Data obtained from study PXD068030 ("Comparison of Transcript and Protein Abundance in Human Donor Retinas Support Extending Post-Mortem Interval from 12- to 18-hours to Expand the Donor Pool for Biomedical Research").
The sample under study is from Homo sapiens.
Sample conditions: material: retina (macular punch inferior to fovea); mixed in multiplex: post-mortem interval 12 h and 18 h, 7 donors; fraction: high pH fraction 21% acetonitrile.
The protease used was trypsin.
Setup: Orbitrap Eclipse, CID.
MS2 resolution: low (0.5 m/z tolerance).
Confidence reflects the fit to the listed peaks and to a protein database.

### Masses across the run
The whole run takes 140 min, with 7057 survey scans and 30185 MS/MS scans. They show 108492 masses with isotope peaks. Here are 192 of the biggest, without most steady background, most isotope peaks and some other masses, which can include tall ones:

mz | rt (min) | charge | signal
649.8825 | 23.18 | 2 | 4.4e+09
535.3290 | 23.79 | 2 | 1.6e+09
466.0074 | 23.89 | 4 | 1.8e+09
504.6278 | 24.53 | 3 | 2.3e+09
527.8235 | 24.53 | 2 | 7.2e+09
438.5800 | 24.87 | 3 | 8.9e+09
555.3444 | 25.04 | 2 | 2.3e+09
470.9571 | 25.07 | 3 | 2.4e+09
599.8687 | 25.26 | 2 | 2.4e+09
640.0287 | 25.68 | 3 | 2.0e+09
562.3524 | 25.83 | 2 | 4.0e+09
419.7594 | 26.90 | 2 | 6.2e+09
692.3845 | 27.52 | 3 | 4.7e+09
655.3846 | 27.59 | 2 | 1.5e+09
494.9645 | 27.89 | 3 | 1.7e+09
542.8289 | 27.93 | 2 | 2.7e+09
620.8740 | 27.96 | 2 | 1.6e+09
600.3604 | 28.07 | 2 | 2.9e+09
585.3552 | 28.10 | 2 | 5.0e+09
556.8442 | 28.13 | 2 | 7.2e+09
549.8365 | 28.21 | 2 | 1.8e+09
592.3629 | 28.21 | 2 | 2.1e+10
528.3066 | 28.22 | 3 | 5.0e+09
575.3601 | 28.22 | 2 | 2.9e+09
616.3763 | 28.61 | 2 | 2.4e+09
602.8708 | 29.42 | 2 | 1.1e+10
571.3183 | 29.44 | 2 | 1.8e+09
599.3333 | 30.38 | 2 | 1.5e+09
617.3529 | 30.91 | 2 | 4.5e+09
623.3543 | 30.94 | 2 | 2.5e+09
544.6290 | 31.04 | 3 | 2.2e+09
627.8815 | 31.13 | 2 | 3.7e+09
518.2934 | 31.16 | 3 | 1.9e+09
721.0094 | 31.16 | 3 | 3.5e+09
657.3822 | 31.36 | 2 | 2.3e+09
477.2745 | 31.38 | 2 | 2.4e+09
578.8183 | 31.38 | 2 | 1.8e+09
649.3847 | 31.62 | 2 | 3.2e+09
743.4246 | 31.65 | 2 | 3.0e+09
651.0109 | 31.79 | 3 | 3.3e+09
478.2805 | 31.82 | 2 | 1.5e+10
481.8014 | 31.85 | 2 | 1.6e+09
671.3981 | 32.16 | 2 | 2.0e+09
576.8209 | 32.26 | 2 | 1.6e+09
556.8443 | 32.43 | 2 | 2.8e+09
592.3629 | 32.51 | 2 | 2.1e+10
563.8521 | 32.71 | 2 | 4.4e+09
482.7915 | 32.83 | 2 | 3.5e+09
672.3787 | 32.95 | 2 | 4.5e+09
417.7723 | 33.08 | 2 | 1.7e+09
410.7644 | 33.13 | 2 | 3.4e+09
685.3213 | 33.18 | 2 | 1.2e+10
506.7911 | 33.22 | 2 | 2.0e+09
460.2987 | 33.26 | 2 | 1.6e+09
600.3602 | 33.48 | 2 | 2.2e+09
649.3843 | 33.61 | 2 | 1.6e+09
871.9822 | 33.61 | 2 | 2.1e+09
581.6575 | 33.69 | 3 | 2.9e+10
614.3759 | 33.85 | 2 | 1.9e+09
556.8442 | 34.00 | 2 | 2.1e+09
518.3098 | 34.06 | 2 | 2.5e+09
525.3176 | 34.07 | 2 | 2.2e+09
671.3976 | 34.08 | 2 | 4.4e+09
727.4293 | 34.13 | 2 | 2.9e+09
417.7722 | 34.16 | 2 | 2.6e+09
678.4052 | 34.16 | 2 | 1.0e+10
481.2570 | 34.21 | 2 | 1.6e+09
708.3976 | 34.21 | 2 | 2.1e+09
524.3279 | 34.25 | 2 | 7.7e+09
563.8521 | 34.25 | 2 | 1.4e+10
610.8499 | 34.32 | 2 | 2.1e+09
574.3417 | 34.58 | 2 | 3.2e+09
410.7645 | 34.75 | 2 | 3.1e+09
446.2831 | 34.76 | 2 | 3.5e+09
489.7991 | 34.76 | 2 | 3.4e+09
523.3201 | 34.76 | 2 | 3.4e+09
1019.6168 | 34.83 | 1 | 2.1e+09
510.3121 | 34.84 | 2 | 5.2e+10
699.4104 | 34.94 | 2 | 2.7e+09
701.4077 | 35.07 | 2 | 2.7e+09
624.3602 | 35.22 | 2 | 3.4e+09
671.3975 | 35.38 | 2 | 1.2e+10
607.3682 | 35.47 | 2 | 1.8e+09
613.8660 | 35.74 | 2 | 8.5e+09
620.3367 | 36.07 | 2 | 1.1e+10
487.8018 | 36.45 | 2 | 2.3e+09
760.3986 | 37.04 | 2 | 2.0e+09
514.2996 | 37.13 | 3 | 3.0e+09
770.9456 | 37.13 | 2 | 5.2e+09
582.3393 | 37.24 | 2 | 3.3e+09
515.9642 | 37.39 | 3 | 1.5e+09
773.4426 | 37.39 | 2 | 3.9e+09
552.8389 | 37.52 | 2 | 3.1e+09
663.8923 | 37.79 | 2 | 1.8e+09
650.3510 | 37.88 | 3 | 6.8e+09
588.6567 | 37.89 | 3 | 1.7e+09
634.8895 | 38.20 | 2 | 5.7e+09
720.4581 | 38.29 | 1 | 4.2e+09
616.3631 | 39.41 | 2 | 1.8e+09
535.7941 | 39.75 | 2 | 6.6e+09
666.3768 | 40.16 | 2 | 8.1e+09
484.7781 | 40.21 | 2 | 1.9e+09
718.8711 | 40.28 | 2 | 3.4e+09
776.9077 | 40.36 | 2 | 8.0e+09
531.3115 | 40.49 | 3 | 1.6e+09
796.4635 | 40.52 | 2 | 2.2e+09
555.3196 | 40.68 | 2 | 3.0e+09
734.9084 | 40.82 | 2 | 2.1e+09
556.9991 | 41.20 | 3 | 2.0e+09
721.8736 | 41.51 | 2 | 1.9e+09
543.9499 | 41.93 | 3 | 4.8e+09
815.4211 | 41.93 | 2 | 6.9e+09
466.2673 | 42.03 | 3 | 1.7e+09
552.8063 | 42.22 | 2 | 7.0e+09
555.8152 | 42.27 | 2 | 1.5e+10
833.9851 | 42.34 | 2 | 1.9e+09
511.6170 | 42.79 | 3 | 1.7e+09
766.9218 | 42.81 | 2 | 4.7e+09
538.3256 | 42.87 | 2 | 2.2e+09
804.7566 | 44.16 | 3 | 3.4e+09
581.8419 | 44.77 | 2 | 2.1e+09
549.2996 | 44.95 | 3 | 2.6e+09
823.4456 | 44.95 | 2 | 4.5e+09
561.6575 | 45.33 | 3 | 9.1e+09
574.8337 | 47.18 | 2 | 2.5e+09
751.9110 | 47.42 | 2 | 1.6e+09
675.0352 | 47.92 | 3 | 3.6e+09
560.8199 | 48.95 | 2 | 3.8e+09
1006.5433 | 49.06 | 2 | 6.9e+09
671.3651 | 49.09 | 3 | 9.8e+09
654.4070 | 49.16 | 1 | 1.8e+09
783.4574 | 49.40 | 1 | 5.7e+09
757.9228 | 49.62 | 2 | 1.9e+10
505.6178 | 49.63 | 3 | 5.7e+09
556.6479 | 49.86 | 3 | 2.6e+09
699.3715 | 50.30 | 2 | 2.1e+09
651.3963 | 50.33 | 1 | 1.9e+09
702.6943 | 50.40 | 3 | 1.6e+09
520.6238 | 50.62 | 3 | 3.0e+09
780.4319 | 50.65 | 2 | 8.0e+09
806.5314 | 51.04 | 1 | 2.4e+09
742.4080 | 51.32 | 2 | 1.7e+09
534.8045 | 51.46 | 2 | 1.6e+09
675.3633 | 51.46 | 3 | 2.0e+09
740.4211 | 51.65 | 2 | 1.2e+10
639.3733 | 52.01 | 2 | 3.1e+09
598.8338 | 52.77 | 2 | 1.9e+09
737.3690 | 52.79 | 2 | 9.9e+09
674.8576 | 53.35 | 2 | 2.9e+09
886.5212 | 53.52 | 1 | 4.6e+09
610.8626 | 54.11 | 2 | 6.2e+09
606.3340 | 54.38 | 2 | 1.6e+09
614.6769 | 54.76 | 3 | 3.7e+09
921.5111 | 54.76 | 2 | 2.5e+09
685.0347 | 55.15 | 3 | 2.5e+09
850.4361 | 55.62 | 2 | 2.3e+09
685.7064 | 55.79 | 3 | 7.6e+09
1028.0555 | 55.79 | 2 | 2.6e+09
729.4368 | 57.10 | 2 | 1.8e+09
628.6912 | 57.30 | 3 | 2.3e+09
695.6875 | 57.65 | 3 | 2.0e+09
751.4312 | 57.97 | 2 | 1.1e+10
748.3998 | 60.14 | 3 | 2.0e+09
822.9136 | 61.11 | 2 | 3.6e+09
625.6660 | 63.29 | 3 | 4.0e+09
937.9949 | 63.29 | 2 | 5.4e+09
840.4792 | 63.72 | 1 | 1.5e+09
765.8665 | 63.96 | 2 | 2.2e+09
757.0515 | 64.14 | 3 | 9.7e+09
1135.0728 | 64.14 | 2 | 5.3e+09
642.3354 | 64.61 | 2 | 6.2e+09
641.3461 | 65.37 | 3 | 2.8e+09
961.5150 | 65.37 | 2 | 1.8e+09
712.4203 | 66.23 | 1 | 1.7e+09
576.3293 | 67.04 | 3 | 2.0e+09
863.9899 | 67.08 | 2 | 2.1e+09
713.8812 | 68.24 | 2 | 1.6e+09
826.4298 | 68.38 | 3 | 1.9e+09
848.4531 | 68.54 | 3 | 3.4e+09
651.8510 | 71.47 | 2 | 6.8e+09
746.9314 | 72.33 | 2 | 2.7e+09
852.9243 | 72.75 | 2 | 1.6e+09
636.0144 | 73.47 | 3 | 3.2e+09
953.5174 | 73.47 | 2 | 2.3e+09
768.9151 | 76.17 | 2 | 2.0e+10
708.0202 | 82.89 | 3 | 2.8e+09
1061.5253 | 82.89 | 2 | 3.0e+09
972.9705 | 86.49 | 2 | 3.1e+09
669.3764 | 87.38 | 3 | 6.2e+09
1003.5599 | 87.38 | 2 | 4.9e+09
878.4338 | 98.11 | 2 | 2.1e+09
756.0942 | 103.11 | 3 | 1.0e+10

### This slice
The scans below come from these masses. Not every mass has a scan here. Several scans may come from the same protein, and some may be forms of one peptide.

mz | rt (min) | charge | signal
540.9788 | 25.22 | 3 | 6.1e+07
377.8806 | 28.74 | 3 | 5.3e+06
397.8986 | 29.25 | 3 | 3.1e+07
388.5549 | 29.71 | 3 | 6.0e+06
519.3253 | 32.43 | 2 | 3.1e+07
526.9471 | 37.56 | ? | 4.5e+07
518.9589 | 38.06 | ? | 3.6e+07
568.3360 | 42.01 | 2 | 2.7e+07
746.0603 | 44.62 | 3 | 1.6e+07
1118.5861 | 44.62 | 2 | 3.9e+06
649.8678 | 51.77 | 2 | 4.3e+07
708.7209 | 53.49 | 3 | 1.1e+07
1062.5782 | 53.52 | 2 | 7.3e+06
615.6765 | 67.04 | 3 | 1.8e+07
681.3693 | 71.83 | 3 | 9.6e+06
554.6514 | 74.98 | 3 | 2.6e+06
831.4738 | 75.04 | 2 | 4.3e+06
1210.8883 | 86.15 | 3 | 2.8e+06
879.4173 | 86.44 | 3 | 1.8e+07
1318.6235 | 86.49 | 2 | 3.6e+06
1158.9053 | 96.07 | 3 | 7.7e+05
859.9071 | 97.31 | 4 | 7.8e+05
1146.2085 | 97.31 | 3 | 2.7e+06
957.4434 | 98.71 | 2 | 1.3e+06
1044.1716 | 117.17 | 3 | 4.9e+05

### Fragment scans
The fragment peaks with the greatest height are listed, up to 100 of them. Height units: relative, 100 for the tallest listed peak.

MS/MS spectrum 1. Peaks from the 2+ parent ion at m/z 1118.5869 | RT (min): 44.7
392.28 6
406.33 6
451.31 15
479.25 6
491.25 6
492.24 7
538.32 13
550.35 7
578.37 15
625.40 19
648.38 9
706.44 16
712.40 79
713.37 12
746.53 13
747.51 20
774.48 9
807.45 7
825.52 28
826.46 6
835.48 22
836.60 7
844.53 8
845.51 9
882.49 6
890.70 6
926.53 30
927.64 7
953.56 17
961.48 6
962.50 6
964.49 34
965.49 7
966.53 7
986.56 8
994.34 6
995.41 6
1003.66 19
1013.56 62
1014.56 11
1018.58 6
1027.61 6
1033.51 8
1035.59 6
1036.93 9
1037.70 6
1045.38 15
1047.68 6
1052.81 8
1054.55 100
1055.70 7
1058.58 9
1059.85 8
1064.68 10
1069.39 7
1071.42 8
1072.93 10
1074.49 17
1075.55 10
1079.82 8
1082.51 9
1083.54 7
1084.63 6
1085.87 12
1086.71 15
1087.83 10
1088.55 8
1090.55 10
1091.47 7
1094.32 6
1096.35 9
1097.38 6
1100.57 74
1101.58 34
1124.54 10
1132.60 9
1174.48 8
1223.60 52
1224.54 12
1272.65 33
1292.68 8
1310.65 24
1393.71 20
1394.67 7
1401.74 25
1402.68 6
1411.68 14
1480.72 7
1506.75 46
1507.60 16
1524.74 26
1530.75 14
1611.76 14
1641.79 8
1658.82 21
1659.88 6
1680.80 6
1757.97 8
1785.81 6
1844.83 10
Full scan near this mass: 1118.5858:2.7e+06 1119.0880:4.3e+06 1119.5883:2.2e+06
Matched peaks: y2 at 538.32 | y3 at 625.40 | y4 at 712.40 | y5 at 825.52 | y6 at 926.53 | y7 at 1013.56 | y9 at 1272.65 | y10 at 1401.74 | y11 at 1530.75 | y12 at 1658.82 | y13 at 1757.97 | y14 at 1844.83 | b1 at 392.28 | b2 at 479.25 | b3 at 578.37 | b4 at 706.44 | b5 at 835.48 | b6 at 964.49 | b7 at 1124.54 | b8 at 1223.60 | b9 at 1310.65 | b10 at 1411.68 | b11 at 1524.74 | b12 at 1611.76 | b14 at 1785.81 | y12-NH3 at 1641.79 | b9-H2O at 1292.68 | b10-H2O at 1393.71 | b11-H2O at 1506.75 | b13-H2O at 1680.80 | a3 at 550.35 | y1 or a2 at 451.31 | y4 13C at 713.37 | y5 13C at 826.46 | b5 13C at 836.60 | y6 13C at 927.64 | b6 13C at 965.49 | y7 13C at 1014.56 | b8 13C at 1224.54 | y10 13C at 1402.68 | b11-H2O 13C at 1507.60 | y12 13C at 1659.88
Ranked matches:
1) (tmtpro)-SSVQEEC(cam)VSTISSSK(tmtpro) (prob. 0.99)
Protein: tRNA methyltransferase 10 homolog C (TRMT10C, Q7L0Y3)

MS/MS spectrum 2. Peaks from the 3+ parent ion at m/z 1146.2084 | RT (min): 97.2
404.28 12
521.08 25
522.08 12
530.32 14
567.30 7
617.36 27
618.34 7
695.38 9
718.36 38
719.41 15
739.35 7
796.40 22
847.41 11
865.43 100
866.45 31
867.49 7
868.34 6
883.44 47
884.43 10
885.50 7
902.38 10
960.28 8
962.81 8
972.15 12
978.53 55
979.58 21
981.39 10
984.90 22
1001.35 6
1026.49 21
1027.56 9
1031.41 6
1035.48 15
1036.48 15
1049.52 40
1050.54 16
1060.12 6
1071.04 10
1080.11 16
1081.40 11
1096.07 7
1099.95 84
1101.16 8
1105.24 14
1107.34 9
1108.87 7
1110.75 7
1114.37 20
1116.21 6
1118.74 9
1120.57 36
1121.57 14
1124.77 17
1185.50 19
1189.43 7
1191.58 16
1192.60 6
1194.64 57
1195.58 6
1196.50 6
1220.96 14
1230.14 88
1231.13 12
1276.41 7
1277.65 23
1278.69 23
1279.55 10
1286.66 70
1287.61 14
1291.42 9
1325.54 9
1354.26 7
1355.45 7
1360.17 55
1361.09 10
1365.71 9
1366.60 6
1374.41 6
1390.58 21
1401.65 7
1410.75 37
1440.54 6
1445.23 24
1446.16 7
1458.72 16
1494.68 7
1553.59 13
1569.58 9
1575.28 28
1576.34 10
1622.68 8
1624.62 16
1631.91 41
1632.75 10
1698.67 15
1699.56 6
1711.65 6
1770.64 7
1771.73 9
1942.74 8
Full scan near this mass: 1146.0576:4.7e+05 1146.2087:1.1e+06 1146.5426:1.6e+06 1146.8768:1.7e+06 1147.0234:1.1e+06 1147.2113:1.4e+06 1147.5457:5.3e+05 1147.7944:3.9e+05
Matched peaks: y4 at 530.32 | y5 at 617.36 | y6 at 718.36 | y7 at 865.43 | y8 at 978.53 | y9 at 1049.52 | y10 at 1120.57 | y11 at 1191.58 | y12 at 1278.69 | y13 at 1365.71 | y14 at 1494.68 | b1 at 404.28 | b2 at 567.30 | b3 at 695.38 | b4 at 796.40 | b5 at 883.44 | b7 at 1081.40 | b8 at 1196.50 | b9 at 1325.54 | b10 at 1440.54 | b11 at 1569.58 | b12 at 1698.67 | b14 at 1942.74 | b14++ at 972.15 | b15++ at 1036.48 | b16++ at 1080.11 | b19++ at 1194.64 | b20++ at 1230.14 | b21++ at 1286.66 | b22++ at 1360.17 | b23++ at 1410.75 | b26++ at 1575.28 | b27++ at 1631.91 | y7-H2O at 847.41 | b16-H2O++ at 1071.04 | b19-H2O++ at 1185.50 | b23-H2O++ at 1401.65 | b24-H2O++ at 1445.23 | b27-H2O++ at 1622.68 | y23++ or b21-H2O++ at 1277.65 | y5 13C at 618.34 | y6 13C at 719.41 | y7 13C at 866.45 | b5 13C at 884.43 | y8 13C at 979.58 | y9 13C at 1050.54 | y10 13C at 1121.57 | y11 13C at 1192.60 | y12 13C at 1279.55 | y13 13C at 1366.60 | b12 13C at 1699.56
Ranked matches:
1) (tmtpro)-VYQTSPTDEDEEDEESSAAALFTSELLR (prob. 0.99)
Protein: TRAF2 and NCK-interacting protein kinase (TNIK, Q9UKE5)

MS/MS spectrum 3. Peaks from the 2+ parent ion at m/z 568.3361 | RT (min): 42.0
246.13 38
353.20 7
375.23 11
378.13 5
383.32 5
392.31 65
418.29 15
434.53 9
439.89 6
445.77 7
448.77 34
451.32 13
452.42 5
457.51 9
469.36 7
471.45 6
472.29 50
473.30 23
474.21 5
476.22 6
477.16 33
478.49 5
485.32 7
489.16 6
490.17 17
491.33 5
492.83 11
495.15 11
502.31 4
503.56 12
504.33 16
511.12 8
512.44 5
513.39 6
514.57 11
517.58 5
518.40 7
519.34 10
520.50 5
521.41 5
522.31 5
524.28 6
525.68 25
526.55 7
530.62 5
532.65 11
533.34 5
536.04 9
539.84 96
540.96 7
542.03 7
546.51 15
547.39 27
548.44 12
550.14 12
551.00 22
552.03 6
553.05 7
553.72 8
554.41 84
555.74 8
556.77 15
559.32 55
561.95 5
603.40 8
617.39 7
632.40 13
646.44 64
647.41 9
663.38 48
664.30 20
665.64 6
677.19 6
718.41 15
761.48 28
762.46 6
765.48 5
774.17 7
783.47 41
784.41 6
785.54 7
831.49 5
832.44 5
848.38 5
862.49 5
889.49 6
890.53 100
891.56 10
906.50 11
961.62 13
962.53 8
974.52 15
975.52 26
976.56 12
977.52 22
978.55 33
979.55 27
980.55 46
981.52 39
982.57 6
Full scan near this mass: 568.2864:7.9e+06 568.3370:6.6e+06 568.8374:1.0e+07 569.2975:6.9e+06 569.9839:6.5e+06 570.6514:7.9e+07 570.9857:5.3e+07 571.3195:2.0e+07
Matched peaks: y2 at 246.13 | y3 at 375.23 | y4 at 504.33 | y5 at 617.39 | y6 at 718.41 | b1 at 418.29 | b2 at 519.34 | b3 at 632.40 | b4 at 761.48 | b5 at 890.53 | b6 at 961.62 | p-H2O++ at 559.32 | b4 13C at 762.46 | b5 13C at 891.56 | b6 13C at 962.53
Ranked matches:
1) (tmtpro)-LTLEEAR (prob. 0.90)
Protein: Brevican core protein (BCAN, Q96GW7)

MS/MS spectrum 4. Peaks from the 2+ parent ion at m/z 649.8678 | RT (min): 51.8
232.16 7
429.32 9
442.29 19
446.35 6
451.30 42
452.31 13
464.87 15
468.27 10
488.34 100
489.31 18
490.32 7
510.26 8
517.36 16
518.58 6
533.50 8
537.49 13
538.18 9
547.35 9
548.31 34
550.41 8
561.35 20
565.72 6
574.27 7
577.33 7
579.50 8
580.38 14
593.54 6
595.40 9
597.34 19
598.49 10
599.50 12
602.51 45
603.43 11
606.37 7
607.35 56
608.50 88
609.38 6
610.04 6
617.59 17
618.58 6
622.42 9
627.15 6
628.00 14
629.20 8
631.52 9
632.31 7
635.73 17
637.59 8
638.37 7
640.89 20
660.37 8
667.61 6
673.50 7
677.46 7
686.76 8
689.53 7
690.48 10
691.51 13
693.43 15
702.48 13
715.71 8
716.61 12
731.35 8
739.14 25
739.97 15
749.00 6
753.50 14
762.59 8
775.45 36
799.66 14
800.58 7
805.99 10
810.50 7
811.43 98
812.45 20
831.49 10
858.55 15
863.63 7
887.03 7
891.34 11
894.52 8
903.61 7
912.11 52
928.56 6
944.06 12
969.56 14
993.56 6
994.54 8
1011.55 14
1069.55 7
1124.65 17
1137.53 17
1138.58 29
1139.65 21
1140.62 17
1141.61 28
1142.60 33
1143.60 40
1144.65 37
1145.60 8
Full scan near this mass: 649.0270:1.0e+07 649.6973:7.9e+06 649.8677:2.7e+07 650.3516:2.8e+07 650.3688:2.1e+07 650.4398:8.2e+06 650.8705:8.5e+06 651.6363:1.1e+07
Matched peaks: y4 at 488.34 | y6 at 702.48 | y7 at 831.49 | b1 at 468.27 | b2 at 597.34 | b4 at 811.43 | b6 at 1011.55 | b7 at 1124.65 | b2-H2O at 579.50 | b5-H2O at 894.52 | b6-H2O at 993.56 | p-H2O++ at 640.89 | y4 13C at 489.31 | b4 13C at 812.45
Ranked matches:
1) (tmtpro)-YEVDTVLR (prob. 0.99)
Protein: Brevican core protein (BCAN, Q96GW7)

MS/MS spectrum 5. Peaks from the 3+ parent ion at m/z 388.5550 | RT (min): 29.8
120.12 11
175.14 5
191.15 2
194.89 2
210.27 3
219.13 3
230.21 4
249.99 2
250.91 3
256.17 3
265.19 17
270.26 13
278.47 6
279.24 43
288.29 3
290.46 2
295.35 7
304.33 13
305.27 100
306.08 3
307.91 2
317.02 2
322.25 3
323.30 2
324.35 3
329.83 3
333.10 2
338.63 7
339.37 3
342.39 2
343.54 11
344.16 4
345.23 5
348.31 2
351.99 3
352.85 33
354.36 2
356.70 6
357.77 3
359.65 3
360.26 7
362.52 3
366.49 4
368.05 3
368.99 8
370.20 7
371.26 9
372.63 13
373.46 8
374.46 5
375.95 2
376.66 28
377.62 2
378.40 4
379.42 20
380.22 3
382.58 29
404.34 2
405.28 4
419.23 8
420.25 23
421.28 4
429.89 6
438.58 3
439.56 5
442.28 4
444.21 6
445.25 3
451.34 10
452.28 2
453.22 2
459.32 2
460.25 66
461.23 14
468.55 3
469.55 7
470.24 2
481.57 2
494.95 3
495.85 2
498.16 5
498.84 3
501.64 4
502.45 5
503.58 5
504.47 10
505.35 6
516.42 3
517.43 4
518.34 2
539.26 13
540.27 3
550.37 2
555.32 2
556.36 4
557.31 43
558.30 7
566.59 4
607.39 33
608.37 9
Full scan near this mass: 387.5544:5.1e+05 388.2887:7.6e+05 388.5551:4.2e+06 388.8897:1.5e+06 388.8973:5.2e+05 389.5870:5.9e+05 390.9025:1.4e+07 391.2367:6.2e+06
Matched peaks: y1 at 175.14 | y2 at 288.29 | y4 at 460.25 | y5 at 607.39 | y5++ at 304.33 | y6++ at 372.63 | b1 at 420.25 | b2 at 557.31 | b2++ at 279.24 | b3++ at 352.85 | y3-H2O at 371.26 | b2-H2O at 539.26 | b4-H2O++ at 379.42 | y2-H2O or b2-H2O++ at 270.26 | p-H2O+++ at 382.58 | imm. F at 120.12 | b1 13C at 421.28 | y4 13C at 461.23 | b2-H2O 13C at 540.27 | b2 13C at 558.30 | y5 13C at 608.37
Ranked matches:
1) (tmtpro)-DHFATIR (prob. 0.99)
Protein: Isoform 2 of Serine/threonine-protein kinase TAO2 (TAOK2, Q9UL54-2) (or a close relative)

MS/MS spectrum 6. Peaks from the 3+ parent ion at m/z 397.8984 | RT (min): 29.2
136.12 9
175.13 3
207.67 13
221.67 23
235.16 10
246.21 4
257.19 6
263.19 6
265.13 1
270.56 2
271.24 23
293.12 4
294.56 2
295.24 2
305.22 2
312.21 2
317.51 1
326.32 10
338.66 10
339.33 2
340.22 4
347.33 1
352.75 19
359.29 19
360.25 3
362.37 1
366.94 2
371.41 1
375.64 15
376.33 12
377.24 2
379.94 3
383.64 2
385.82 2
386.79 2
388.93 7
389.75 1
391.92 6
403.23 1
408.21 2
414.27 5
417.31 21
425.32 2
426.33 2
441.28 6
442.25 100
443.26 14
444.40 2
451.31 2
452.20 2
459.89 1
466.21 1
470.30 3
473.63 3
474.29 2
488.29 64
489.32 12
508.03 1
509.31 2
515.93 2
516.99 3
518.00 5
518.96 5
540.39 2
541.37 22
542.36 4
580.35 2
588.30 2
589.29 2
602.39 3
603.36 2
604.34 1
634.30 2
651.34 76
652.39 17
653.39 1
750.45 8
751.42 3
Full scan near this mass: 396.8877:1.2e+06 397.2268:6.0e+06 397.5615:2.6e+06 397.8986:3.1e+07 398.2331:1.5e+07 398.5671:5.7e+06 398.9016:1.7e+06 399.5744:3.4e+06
Matched peaks: y1 at 175.13 | y2 at 246.21 | y3 at 359.29 | y4 at 488.29 | y5 at 651.34 | y5++ at 326.32 | y6 at 750.45 | y6++ at 375.64 | b1 at 442.25 | b1++ at 221.67 | b2 at 541.37 | b2++ at 271.24 | b3++ at 352.75 | b4++ at 417.31 | b6++ at 509.31 | y4-H2O at 470.30 | a1 at 414.27 | imm. Y at 136.12 | y3 13C at 360.25 | b1 13C at 443.26 | y4 13C at 489.32 | b2 13C at 542.36 | y5 13C at 652.39 | y6 13C at 751.42
Ranked matches:
1) (tmtpro)-HVYEIAR (prob. 0.99)
Protein: Large ribosomal subunit protein uL11m (MRPL11, Q9Y3B7)

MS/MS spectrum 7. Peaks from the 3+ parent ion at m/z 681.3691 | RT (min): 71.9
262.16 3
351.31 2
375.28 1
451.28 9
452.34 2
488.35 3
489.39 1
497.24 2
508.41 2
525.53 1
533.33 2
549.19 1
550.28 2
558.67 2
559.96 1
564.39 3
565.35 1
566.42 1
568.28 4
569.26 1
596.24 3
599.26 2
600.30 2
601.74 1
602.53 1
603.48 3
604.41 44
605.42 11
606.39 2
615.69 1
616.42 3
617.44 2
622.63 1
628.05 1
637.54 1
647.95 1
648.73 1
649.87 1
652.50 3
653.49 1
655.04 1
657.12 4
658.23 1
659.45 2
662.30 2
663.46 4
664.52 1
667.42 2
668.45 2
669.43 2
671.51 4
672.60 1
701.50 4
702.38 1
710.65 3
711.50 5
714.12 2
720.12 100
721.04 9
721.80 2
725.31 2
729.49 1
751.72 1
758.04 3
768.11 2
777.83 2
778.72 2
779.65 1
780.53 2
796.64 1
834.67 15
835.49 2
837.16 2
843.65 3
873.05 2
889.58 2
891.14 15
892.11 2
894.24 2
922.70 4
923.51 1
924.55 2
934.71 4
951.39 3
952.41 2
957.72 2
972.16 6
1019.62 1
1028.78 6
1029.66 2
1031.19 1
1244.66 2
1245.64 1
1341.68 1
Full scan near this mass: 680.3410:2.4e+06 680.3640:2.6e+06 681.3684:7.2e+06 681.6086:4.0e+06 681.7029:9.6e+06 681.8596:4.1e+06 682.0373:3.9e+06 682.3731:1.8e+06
Matched peaks: y2 at 262.16 | y4 at 488.35 | y5 at 616.42 | y11++ at 671.51 | y12++ at 720.12 | b3 at 604.41 | b4 at 701.50 | b12++ at 834.67 | b13++ at 891.14 | b14++ at 934.71 | y4 13C at 489.39 | b3 13C at 605.42 | b4 13C at 702.38
Ranked matches:
1) (tmtpro)-DIAPPPEEC(cam)LQLLSR (prob. 0.99)
Protein: Nuclear pore complex protein Nup88 (NUP88, Q99567)

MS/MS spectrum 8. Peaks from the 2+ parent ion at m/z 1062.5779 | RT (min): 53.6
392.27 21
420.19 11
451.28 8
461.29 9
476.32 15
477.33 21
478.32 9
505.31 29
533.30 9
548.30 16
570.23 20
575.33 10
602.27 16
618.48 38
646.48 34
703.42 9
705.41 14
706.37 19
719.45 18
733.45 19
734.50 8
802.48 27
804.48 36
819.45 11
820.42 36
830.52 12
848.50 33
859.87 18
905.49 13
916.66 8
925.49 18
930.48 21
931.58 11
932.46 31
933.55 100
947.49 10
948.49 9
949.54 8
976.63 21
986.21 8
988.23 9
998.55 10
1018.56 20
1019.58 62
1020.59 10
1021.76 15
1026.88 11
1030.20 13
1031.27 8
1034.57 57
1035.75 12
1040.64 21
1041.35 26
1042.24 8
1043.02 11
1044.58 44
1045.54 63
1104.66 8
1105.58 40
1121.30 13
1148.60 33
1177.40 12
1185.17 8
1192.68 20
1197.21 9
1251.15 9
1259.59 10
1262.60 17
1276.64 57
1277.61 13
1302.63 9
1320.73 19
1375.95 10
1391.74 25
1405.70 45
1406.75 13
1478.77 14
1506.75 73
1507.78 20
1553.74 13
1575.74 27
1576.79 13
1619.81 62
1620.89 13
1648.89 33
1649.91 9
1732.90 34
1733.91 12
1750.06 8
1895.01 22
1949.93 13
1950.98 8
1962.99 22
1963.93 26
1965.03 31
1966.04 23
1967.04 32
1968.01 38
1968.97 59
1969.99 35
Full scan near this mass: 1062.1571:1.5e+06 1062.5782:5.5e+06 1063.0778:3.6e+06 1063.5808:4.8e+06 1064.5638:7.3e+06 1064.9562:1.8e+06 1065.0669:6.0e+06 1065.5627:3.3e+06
Matched peaks: y4 at 476.32 | y5 at 575.33 | y6 at 646.48 | y7 at 733.45 | y8 at 804.48 | y9 at 932.46 | y10 at 1019.58 | y11 at 1148.60 | y12 at 1276.64 | y13 at 1405.70 | y13++ at 703.42 | y14 at 1506.75 | y15 at 1619.81 | y16 at 1732.90 | b1 at 392.27 | b2 at 505.31 | b3 at 618.48 | b4 at 719.45 | b5 at 848.50 | b6 at 976.63 | b7 at 1105.58 | b8 at 1192.68 | b9 at 1320.73 | b10 at 1391.74 | b11 at 1478.77 | b13 at 1648.89 | b14 at 1750.06 | b16 at 1949.93 | y12-NH3 at 1259.59 | b5-H2O at 830.52 | b9-H2O at 1302.63 | a2 at 477.33 | y7 13C at 734.50 | y10 13C at 1020.59 | y12 13C at 1277.61 | y13 13C at 1406.75 | y14 13C at 1507.78 | y15 13C at 1620.89 | b13 13C at 1649.91 | y16 13C at 1733.91 | b16 13C at 1950.98
Ranked matches:
1) (tmtpro)-SILTEQESQASAVTVTR (prob. 0.99)
Protein: Mitochondrial Rho GTPase 1 (RHOT1, Q8IXI2)

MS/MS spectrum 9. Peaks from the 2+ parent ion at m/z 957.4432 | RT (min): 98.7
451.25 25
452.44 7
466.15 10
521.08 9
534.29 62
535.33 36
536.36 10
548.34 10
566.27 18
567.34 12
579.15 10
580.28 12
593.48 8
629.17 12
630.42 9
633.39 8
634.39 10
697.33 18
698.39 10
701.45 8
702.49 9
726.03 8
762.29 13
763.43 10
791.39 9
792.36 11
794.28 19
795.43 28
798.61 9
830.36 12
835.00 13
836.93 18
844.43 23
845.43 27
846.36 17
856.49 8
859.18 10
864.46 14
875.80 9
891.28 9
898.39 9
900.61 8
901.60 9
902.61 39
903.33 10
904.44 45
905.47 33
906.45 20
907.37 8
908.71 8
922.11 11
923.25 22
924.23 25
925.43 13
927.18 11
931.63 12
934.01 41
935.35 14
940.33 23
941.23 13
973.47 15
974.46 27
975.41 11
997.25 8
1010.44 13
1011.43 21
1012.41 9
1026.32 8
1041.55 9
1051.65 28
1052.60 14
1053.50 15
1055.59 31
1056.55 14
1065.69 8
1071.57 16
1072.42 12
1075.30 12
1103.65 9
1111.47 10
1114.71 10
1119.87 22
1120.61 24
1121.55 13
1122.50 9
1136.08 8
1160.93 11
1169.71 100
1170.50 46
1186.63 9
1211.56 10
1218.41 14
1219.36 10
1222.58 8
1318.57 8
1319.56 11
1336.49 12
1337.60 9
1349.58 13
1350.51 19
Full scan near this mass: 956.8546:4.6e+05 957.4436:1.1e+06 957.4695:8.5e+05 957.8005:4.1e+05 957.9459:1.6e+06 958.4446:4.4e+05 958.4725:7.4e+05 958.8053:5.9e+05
Matched peaks: no ion series assigned
Ranked matches: unidentified

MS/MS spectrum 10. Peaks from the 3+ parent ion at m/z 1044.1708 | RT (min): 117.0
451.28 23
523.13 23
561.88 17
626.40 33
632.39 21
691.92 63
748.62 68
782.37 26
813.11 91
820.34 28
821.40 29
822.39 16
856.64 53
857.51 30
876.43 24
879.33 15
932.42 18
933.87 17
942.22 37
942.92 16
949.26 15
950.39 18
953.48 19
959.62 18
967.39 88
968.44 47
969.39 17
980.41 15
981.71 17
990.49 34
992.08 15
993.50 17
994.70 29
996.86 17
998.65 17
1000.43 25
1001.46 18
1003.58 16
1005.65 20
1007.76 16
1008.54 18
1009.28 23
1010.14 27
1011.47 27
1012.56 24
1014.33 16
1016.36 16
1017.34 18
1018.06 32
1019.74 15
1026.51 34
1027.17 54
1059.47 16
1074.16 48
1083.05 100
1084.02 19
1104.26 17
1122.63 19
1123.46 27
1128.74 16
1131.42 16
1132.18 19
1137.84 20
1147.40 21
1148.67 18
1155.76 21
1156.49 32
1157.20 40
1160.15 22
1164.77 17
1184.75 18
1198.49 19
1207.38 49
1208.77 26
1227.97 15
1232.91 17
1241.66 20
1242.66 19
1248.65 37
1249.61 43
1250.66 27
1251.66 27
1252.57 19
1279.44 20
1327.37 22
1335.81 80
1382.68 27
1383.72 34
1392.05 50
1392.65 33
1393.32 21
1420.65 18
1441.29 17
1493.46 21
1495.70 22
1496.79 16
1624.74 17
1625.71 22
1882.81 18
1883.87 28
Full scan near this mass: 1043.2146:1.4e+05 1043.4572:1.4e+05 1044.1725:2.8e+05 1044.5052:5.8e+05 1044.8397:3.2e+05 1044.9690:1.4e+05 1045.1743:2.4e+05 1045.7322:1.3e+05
Matched peaks: y6 at 632.39 | y8 at 820.34 | y9 at 967.39 | y12 at 1248.65 | b6 at 993.50 | b7 at 1122.63 | b8 at 1251.66 | b9 at 1382.68 | b9++ at 691.92 | b10 at 1495.70 | b11 at 1624.74 | b11++ at 813.11 | b12++ at 856.64 | b14 at 1882.81 | b14++ at 942.22 | b15++ at 990.49 | b18++ at 1156.49 | b23++ at 1392.05 | y9-NH3 at 950.39 | y9 13C at 968.44 | b8 13C at 1252.57 | b10 13C at 1496.79
Ranked matches:
1) (tmtpro)-TTDEELEEMLESGNPAIFTSGIIDSQ (prob. 0.90)
Protein: Syntaxin-3 (STX3, Q13277)

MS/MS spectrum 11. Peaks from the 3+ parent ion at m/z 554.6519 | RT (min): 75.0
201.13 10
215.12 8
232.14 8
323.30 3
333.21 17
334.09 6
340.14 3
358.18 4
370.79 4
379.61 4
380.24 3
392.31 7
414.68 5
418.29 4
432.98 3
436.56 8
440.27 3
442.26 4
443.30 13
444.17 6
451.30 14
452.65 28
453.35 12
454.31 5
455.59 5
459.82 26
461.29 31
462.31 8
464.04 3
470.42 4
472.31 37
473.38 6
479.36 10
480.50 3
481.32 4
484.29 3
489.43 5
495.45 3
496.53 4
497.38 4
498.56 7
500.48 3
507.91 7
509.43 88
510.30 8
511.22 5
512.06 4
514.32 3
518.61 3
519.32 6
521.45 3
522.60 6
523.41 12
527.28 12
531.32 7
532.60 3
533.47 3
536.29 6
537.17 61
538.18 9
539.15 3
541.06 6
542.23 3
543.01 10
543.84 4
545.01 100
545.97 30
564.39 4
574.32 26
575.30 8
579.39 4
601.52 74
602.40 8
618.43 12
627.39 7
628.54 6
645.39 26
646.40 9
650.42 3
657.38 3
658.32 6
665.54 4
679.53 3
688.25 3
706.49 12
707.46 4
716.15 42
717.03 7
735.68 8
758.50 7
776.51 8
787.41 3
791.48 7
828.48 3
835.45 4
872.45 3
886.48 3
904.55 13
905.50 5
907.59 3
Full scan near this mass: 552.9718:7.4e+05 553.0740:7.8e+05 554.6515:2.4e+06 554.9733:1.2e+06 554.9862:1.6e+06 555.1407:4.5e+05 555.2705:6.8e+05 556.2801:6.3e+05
Matched peaks: y2 at 232.14 | y3 at 333.21 | y4 at 461.29 | y5 at 574.32 | y6 at 645.39 | y7 at 758.50 | y8++ at 436.56 | b4 at 791.48 | b5 at 904.55 | b6++ at 509.43 | b7++ at 545.01 | b8++ at 601.52 | b10++ at 716.15 | y4-H2O at 443.30 | b5-H2O at 886.48 | y4 13C at 462.31 | y5 13C at 575.30 | y6 13C at 646.40 | b5 13C at 905.50
Ranked matches:
1) (tmtpro)-VEEELLALQTGR (prob. 0.90)
Protein: Isoform 2 of Serine/threonine-protein kinase TAO2 (TAOK2, Q9UL54-2)

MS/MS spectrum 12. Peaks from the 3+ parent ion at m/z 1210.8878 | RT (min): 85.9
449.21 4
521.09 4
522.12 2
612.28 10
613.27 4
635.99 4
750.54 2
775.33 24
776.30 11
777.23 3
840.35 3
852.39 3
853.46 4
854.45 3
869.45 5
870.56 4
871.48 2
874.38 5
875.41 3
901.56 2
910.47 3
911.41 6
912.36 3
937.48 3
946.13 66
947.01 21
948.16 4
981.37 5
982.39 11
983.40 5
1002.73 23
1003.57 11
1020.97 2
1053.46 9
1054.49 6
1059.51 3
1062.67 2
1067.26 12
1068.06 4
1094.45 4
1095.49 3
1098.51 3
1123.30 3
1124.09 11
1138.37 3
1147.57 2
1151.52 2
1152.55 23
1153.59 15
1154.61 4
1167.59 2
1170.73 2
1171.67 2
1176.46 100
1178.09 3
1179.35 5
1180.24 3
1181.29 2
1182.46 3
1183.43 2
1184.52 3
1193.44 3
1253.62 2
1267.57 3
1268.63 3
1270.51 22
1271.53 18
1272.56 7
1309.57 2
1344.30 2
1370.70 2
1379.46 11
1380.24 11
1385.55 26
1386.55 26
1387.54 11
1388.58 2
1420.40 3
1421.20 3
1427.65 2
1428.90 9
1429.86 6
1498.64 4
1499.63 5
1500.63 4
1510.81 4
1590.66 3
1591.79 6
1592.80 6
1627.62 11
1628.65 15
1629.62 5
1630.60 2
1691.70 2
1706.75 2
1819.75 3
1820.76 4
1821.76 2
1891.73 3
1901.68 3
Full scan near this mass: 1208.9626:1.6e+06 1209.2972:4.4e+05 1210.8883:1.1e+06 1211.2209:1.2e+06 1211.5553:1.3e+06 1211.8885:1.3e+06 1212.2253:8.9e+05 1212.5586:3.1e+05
Matched peaks: y3 at 449.21 | y4 at 612.28 | y5 at 775.33 | y6 at 874.38 | y8 at 1059.51 | y10 at 1270.51 | y11 at 1385.55 | y12 at 1498.64 | y13 at 1627.62 | y17++ at 1020.97 | y19++ at 1182.46 | b4 at 840.35 | b5 at 911.41 | b6 at 982.39 | b7 at 1053.46 | b8 at 1152.55 | b9 at 1267.57 | b10 at 1427.65 | b11 at 1590.66 | b12 at 1691.70 | b13 at 1819.75 | b14++ at 946.13 | b15++ at 1002.73 | b16++ at 1067.26 | b22++ at 1379.46 | b23++ at 1428.90 | b25++ at 1591.79 | y4 13C at 613.27 | y5 13C at 776.30 | y6 13C at 875.41 | b5 13C at 912.36 | b6 13C at 983.40 | b7 13C at 1054.49 | b8 13C at 1153.59 | b9 13C at 1268.63 | y10 13C at 1271.53 | y11 13C at 1386.55 | b13 13C at 1820.76
Ranked matches:
1) (tmtpro)-EENYAAAVDC(cam)YTQAIELDPNNAVYYC(cam)NR (prob. 0.99)
Protein: Small glutamine-rich tetratricopeptide repeat-containing protein beta (SGTB, Q96EQ0)

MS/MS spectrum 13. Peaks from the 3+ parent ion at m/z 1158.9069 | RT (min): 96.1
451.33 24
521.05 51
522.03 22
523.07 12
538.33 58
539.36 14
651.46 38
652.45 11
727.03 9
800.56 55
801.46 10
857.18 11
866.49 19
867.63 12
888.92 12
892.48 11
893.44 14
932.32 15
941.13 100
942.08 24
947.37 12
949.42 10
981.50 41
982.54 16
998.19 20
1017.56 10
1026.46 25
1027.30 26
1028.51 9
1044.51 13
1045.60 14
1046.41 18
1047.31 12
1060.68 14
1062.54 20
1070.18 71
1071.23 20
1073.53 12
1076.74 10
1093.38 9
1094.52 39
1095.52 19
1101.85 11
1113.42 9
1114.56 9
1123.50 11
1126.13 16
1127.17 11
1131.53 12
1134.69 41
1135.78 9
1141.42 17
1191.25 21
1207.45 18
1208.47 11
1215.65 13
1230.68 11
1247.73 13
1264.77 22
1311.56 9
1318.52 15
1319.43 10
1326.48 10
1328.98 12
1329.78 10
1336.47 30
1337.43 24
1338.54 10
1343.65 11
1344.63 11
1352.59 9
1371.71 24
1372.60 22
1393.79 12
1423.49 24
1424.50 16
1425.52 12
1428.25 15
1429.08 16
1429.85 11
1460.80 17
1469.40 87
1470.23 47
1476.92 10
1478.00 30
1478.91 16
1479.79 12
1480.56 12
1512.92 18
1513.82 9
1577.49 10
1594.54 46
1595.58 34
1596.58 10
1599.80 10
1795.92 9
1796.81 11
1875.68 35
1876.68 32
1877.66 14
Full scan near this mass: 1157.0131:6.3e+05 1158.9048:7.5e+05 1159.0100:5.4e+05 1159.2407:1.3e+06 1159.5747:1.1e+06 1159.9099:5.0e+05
Matched peaks: y1 at 451.33 | y2 at 538.33 | y3 at 651.46 | y5 at 866.49 | y6 at 981.50 | y7 at 1094.52 | y11++ at 727.03 | y12 at 1599.80 | y12++ at 800.56 | y13++ at 857.18 | y14++ at 892.48 | y15++ at 941.13 | y16++ at 998.19 | y17++ at 1026.46 | y18++ at 1070.18 | y22++ at 1328.98 | y23++ at 1393.79 | b8 at 947.37 | b10 at 1207.45 | b11 at 1336.47 | b12 at 1423.49 | b13 at 1480.56 | b14 at 1594.54 | b17 at 1875.68 | b19++ at 1062.54 | b27++ at 1469.40 | b28++ at 1512.92 | b11-H2O at 1318.52 | y19++ or b21++ at 1134.69 | y20++ or b22++ at 1191.25 | b23++ or y9-NH3 at 1247.73 | y9 or y21++ at 1264.77 | y2 13C at 539.36 | y3 13C at 652.45 | y5 13C at 867.63 | y6 13C at 982.54 | y7 13C at 1095.52 | b10 13C at 1208.47 | b11-H2O 13C at 1319.43 | b11 13C at 1337.43 | b12 13C at 1424.50 | b14 13C at 1595.58 | b17 13C at 1876.68
Ranked matches:
1) TTDEELEEM(ox)LESGNPAIFTSGIIDSQISK(tmtpro) (prob. 0.99)
Protein: Syntaxin-3 (STX3, Q13277)

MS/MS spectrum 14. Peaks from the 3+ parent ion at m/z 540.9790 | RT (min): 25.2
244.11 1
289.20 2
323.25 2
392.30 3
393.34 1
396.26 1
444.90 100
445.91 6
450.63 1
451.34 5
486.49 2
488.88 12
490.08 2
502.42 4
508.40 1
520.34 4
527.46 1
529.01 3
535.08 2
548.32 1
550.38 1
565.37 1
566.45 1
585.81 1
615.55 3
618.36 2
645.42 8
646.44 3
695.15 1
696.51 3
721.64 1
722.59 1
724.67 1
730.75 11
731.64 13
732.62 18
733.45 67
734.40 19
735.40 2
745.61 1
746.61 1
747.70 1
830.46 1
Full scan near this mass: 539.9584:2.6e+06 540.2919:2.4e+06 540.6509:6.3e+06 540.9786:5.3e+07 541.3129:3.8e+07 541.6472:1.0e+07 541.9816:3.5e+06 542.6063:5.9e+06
Matched peaks: y1 at 451.34 | y3 at 645.42 | y3++ at 323.25 | y5++ at 444.90 | y6++ at 502.42 | y8++ at 615.55 | b1 at 392.30 | b3 at 618.36 | b4 at 733.45 | b6++ at 488.88 | p-H2O+++ at 535.08 | y3 13C at 646.44 | b4 13C at 734.40
Ranked matches:
1) (tmtpro)-SPEDSRPPK(tmtpro) (prob. 0.99)
Protein: Non-lysosomal glucosylceramidase (GBA2, Q9HCG7)

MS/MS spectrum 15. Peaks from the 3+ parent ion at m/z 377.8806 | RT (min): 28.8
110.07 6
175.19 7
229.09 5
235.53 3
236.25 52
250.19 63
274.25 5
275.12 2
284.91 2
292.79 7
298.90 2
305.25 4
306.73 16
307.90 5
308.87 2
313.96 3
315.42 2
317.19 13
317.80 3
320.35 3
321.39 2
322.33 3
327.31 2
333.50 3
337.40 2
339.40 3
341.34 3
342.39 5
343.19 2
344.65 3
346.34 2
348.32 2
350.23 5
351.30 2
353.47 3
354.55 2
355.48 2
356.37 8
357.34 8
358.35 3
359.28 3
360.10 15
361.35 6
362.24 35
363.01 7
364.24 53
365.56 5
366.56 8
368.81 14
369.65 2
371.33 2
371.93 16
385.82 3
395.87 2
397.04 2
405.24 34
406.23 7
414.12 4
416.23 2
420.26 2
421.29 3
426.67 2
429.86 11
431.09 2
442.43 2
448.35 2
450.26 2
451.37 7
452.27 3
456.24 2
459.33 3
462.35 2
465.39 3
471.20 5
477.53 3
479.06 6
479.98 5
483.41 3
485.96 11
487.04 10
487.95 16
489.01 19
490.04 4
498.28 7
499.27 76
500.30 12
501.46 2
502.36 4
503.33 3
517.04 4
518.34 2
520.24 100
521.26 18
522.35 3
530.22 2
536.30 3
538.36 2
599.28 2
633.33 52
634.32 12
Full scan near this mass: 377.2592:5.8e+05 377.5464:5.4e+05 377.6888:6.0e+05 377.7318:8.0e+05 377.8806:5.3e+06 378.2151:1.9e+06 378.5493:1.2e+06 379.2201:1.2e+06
Matched peaks: y1 at 175.19 | y2 at 274.25 | y3 at 405.24 | y4 at 520.24 | y5 at 633.33 | y5++ at 317.19 | b1 at 362.24 | b2 at 499.27 | b2++ at 250.19 | b3++ at 306.73 | b4++ at 364.24 | b5++ at 429.86 | p-H2O+++ at 371.93 | imm. H at 110.07 | y3 13C at 406.23 | b2 13C at 500.30 | y4 13C at 521.26 | y5 13C at 634.32
Ranked matches:
1) (tmtpro)-GHLDMVR (prob. 0.99)
Protein: Ankyrin repeat and KH domain-containing protein 1 (ANKHD1, Q8IWZ3)

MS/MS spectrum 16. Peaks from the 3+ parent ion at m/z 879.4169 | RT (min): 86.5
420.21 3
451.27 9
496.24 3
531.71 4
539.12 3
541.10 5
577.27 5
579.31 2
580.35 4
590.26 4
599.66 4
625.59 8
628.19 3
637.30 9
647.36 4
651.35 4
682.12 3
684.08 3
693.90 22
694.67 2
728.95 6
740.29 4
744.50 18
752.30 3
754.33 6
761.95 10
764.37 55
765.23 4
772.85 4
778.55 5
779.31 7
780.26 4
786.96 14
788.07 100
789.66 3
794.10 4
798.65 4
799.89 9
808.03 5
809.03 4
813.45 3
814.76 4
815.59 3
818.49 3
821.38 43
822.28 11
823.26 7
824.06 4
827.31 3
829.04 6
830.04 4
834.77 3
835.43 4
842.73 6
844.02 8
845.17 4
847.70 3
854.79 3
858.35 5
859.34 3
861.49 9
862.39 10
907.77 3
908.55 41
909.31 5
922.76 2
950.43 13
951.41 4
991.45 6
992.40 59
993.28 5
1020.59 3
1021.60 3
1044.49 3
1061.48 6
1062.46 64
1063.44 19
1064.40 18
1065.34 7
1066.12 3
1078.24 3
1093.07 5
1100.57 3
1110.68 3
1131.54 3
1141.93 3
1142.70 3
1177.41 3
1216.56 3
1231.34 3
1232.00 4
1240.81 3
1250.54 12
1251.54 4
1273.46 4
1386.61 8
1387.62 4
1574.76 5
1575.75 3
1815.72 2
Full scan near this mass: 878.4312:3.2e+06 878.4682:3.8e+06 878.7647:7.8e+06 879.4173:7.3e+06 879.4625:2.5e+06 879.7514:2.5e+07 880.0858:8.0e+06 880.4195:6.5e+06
Matched peaks: y4 at 577.27 | y6 at 821.38 | y7 at 950.43 | y9 at 1250.54 | y13 at 1574.76 | y13++ at 788.07 | b1 at 420.21 | b3 at 590.26 | b4 at 647.36 | b8 at 991.45 | b9 at 1062.46 | b11 at 1216.56 | b12++ at 637.30 | b13 at 1386.61 | b13++ at 693.90 | b14++ at 786.96 | b15++ at 844.02 | b16 at 1815.72 | b16++ at 908.55 | b6-NH3 at 744.50 | b9-H2O at 1044.49 | y6 13C at 822.28 | y7 13C at 951.41 | b9 13C at 1063.44 | y9 13C at 1251.54 | b13 13C at 1387.62 | y13 13C at 1575.75
Ranked matches:
1) (tmtpro)-N(deam)GLGGGDDAPGGLWNEPFC(cam)LER (prob. 0.98)
Protein: Non-lysosomal glucosylceramidase (GBA2, Q9HCG7)

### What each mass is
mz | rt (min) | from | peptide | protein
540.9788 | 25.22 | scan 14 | (tmtpro)-SPEDSRPPK(tmtpro) | GBA2
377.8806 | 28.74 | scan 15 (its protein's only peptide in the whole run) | (tmtpro)-GHLDMVR | ANKHD1 (rests on one peptide)
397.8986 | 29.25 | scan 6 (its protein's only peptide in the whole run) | (tmtpro)-HVYEIAR | MRPL11 (rests on one peptide)
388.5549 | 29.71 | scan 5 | (tmtpro)-DHFATIR | TAOK2 (or a close relative)
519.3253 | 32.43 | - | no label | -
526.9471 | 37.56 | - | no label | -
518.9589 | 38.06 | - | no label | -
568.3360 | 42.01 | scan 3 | (tmtpro)-LTLEEAR | BCAN
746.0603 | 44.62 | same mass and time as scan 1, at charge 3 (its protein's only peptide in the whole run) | (tmtpro)-SSVQEEC(cam)VSTISSSK(tmtpro) | TRMT10C (rests on one peptide)
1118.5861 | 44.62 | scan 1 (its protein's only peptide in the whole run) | (tmtpro)-SSVQEEC(cam)VSTISSSK(tmtpro) | TRMT10C (rests on one peptide)
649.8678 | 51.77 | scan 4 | (tmtpro)-YEVDTVLR | BCAN
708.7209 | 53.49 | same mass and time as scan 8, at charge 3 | (tmtpro)-SILTEQESQASAVTVTR | RHOT1
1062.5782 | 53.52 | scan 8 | (tmtpro)-SILTEQESQASAVTVTR | RHOT1
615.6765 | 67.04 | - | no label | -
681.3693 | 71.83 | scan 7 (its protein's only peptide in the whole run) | (tmtpro)-DIAPPPEEC(cam)LQLLSR | NUP88 (rests on one peptide)
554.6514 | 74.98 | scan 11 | (tmtpro)-VEEELLALQTGR | TAOK2
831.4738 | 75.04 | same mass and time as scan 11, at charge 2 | (tmtpro)-VEEELLALQTGR | TAOK2
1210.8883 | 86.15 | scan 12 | (tmtpro)-EENYAAAVDC(cam)YTQAIELDPNNAVYYC(cam)NR | SGTB
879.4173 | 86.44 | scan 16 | (tmtpro)-N(deam)GLGGGDDAPGGLWNEPFC(cam)LER | GBA2
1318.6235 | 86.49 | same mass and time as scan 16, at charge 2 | (tmtpro)-N(deam)GLGGGDDAPGGLWNEPFC(cam)LER | GBA2
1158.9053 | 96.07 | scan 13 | TTDEELEEM(ox)LESGNPAIFTSGIIDSQISK(tmtpro) | STX3
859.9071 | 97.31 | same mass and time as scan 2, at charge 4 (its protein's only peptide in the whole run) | (tmtpro)-VYQTSPTDEDEEDEESSAAALFTSELLR | TNIK (rests on one peptide)
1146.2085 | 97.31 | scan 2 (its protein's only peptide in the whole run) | (tmtpro)-VYQTSPTDEDEEDEESSAAALFTSELLR | TNIK (rests on one peptide)
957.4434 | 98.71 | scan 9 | no label | -
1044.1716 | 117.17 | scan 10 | (tmtpro)-TTDEELEEMLESGNPAIFTSGIIDSQ | STX3

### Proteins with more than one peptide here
- Scans 3 and 4: 2 peptides of Brevican core protein (BCAN, Q96GW7). These scans cover residues 268-274 and 834-841 of its 911 residues.
- Scans 5 and 11: 2 peptides of Isoform 2 of Serine/threonine-protein kinase TAO2 (TAOK2, Q9UL54-2). These scans cover residues 464-470 and 877-888 of its 1049 residues. 1 of the peptides could also come from a close relative.
- Scans 10 and 13: 2 peptides of Syntaxin-3 (STX3, Q13277). These scans cover residues 160-188 of its 289 residues.
- Scans 14 and 16: 2 peptides of Non-lysosomal glucosylceramidase (GBA2, Q9HCG7). These scans cover residues 47-55 and 293-314 of its 927 residues.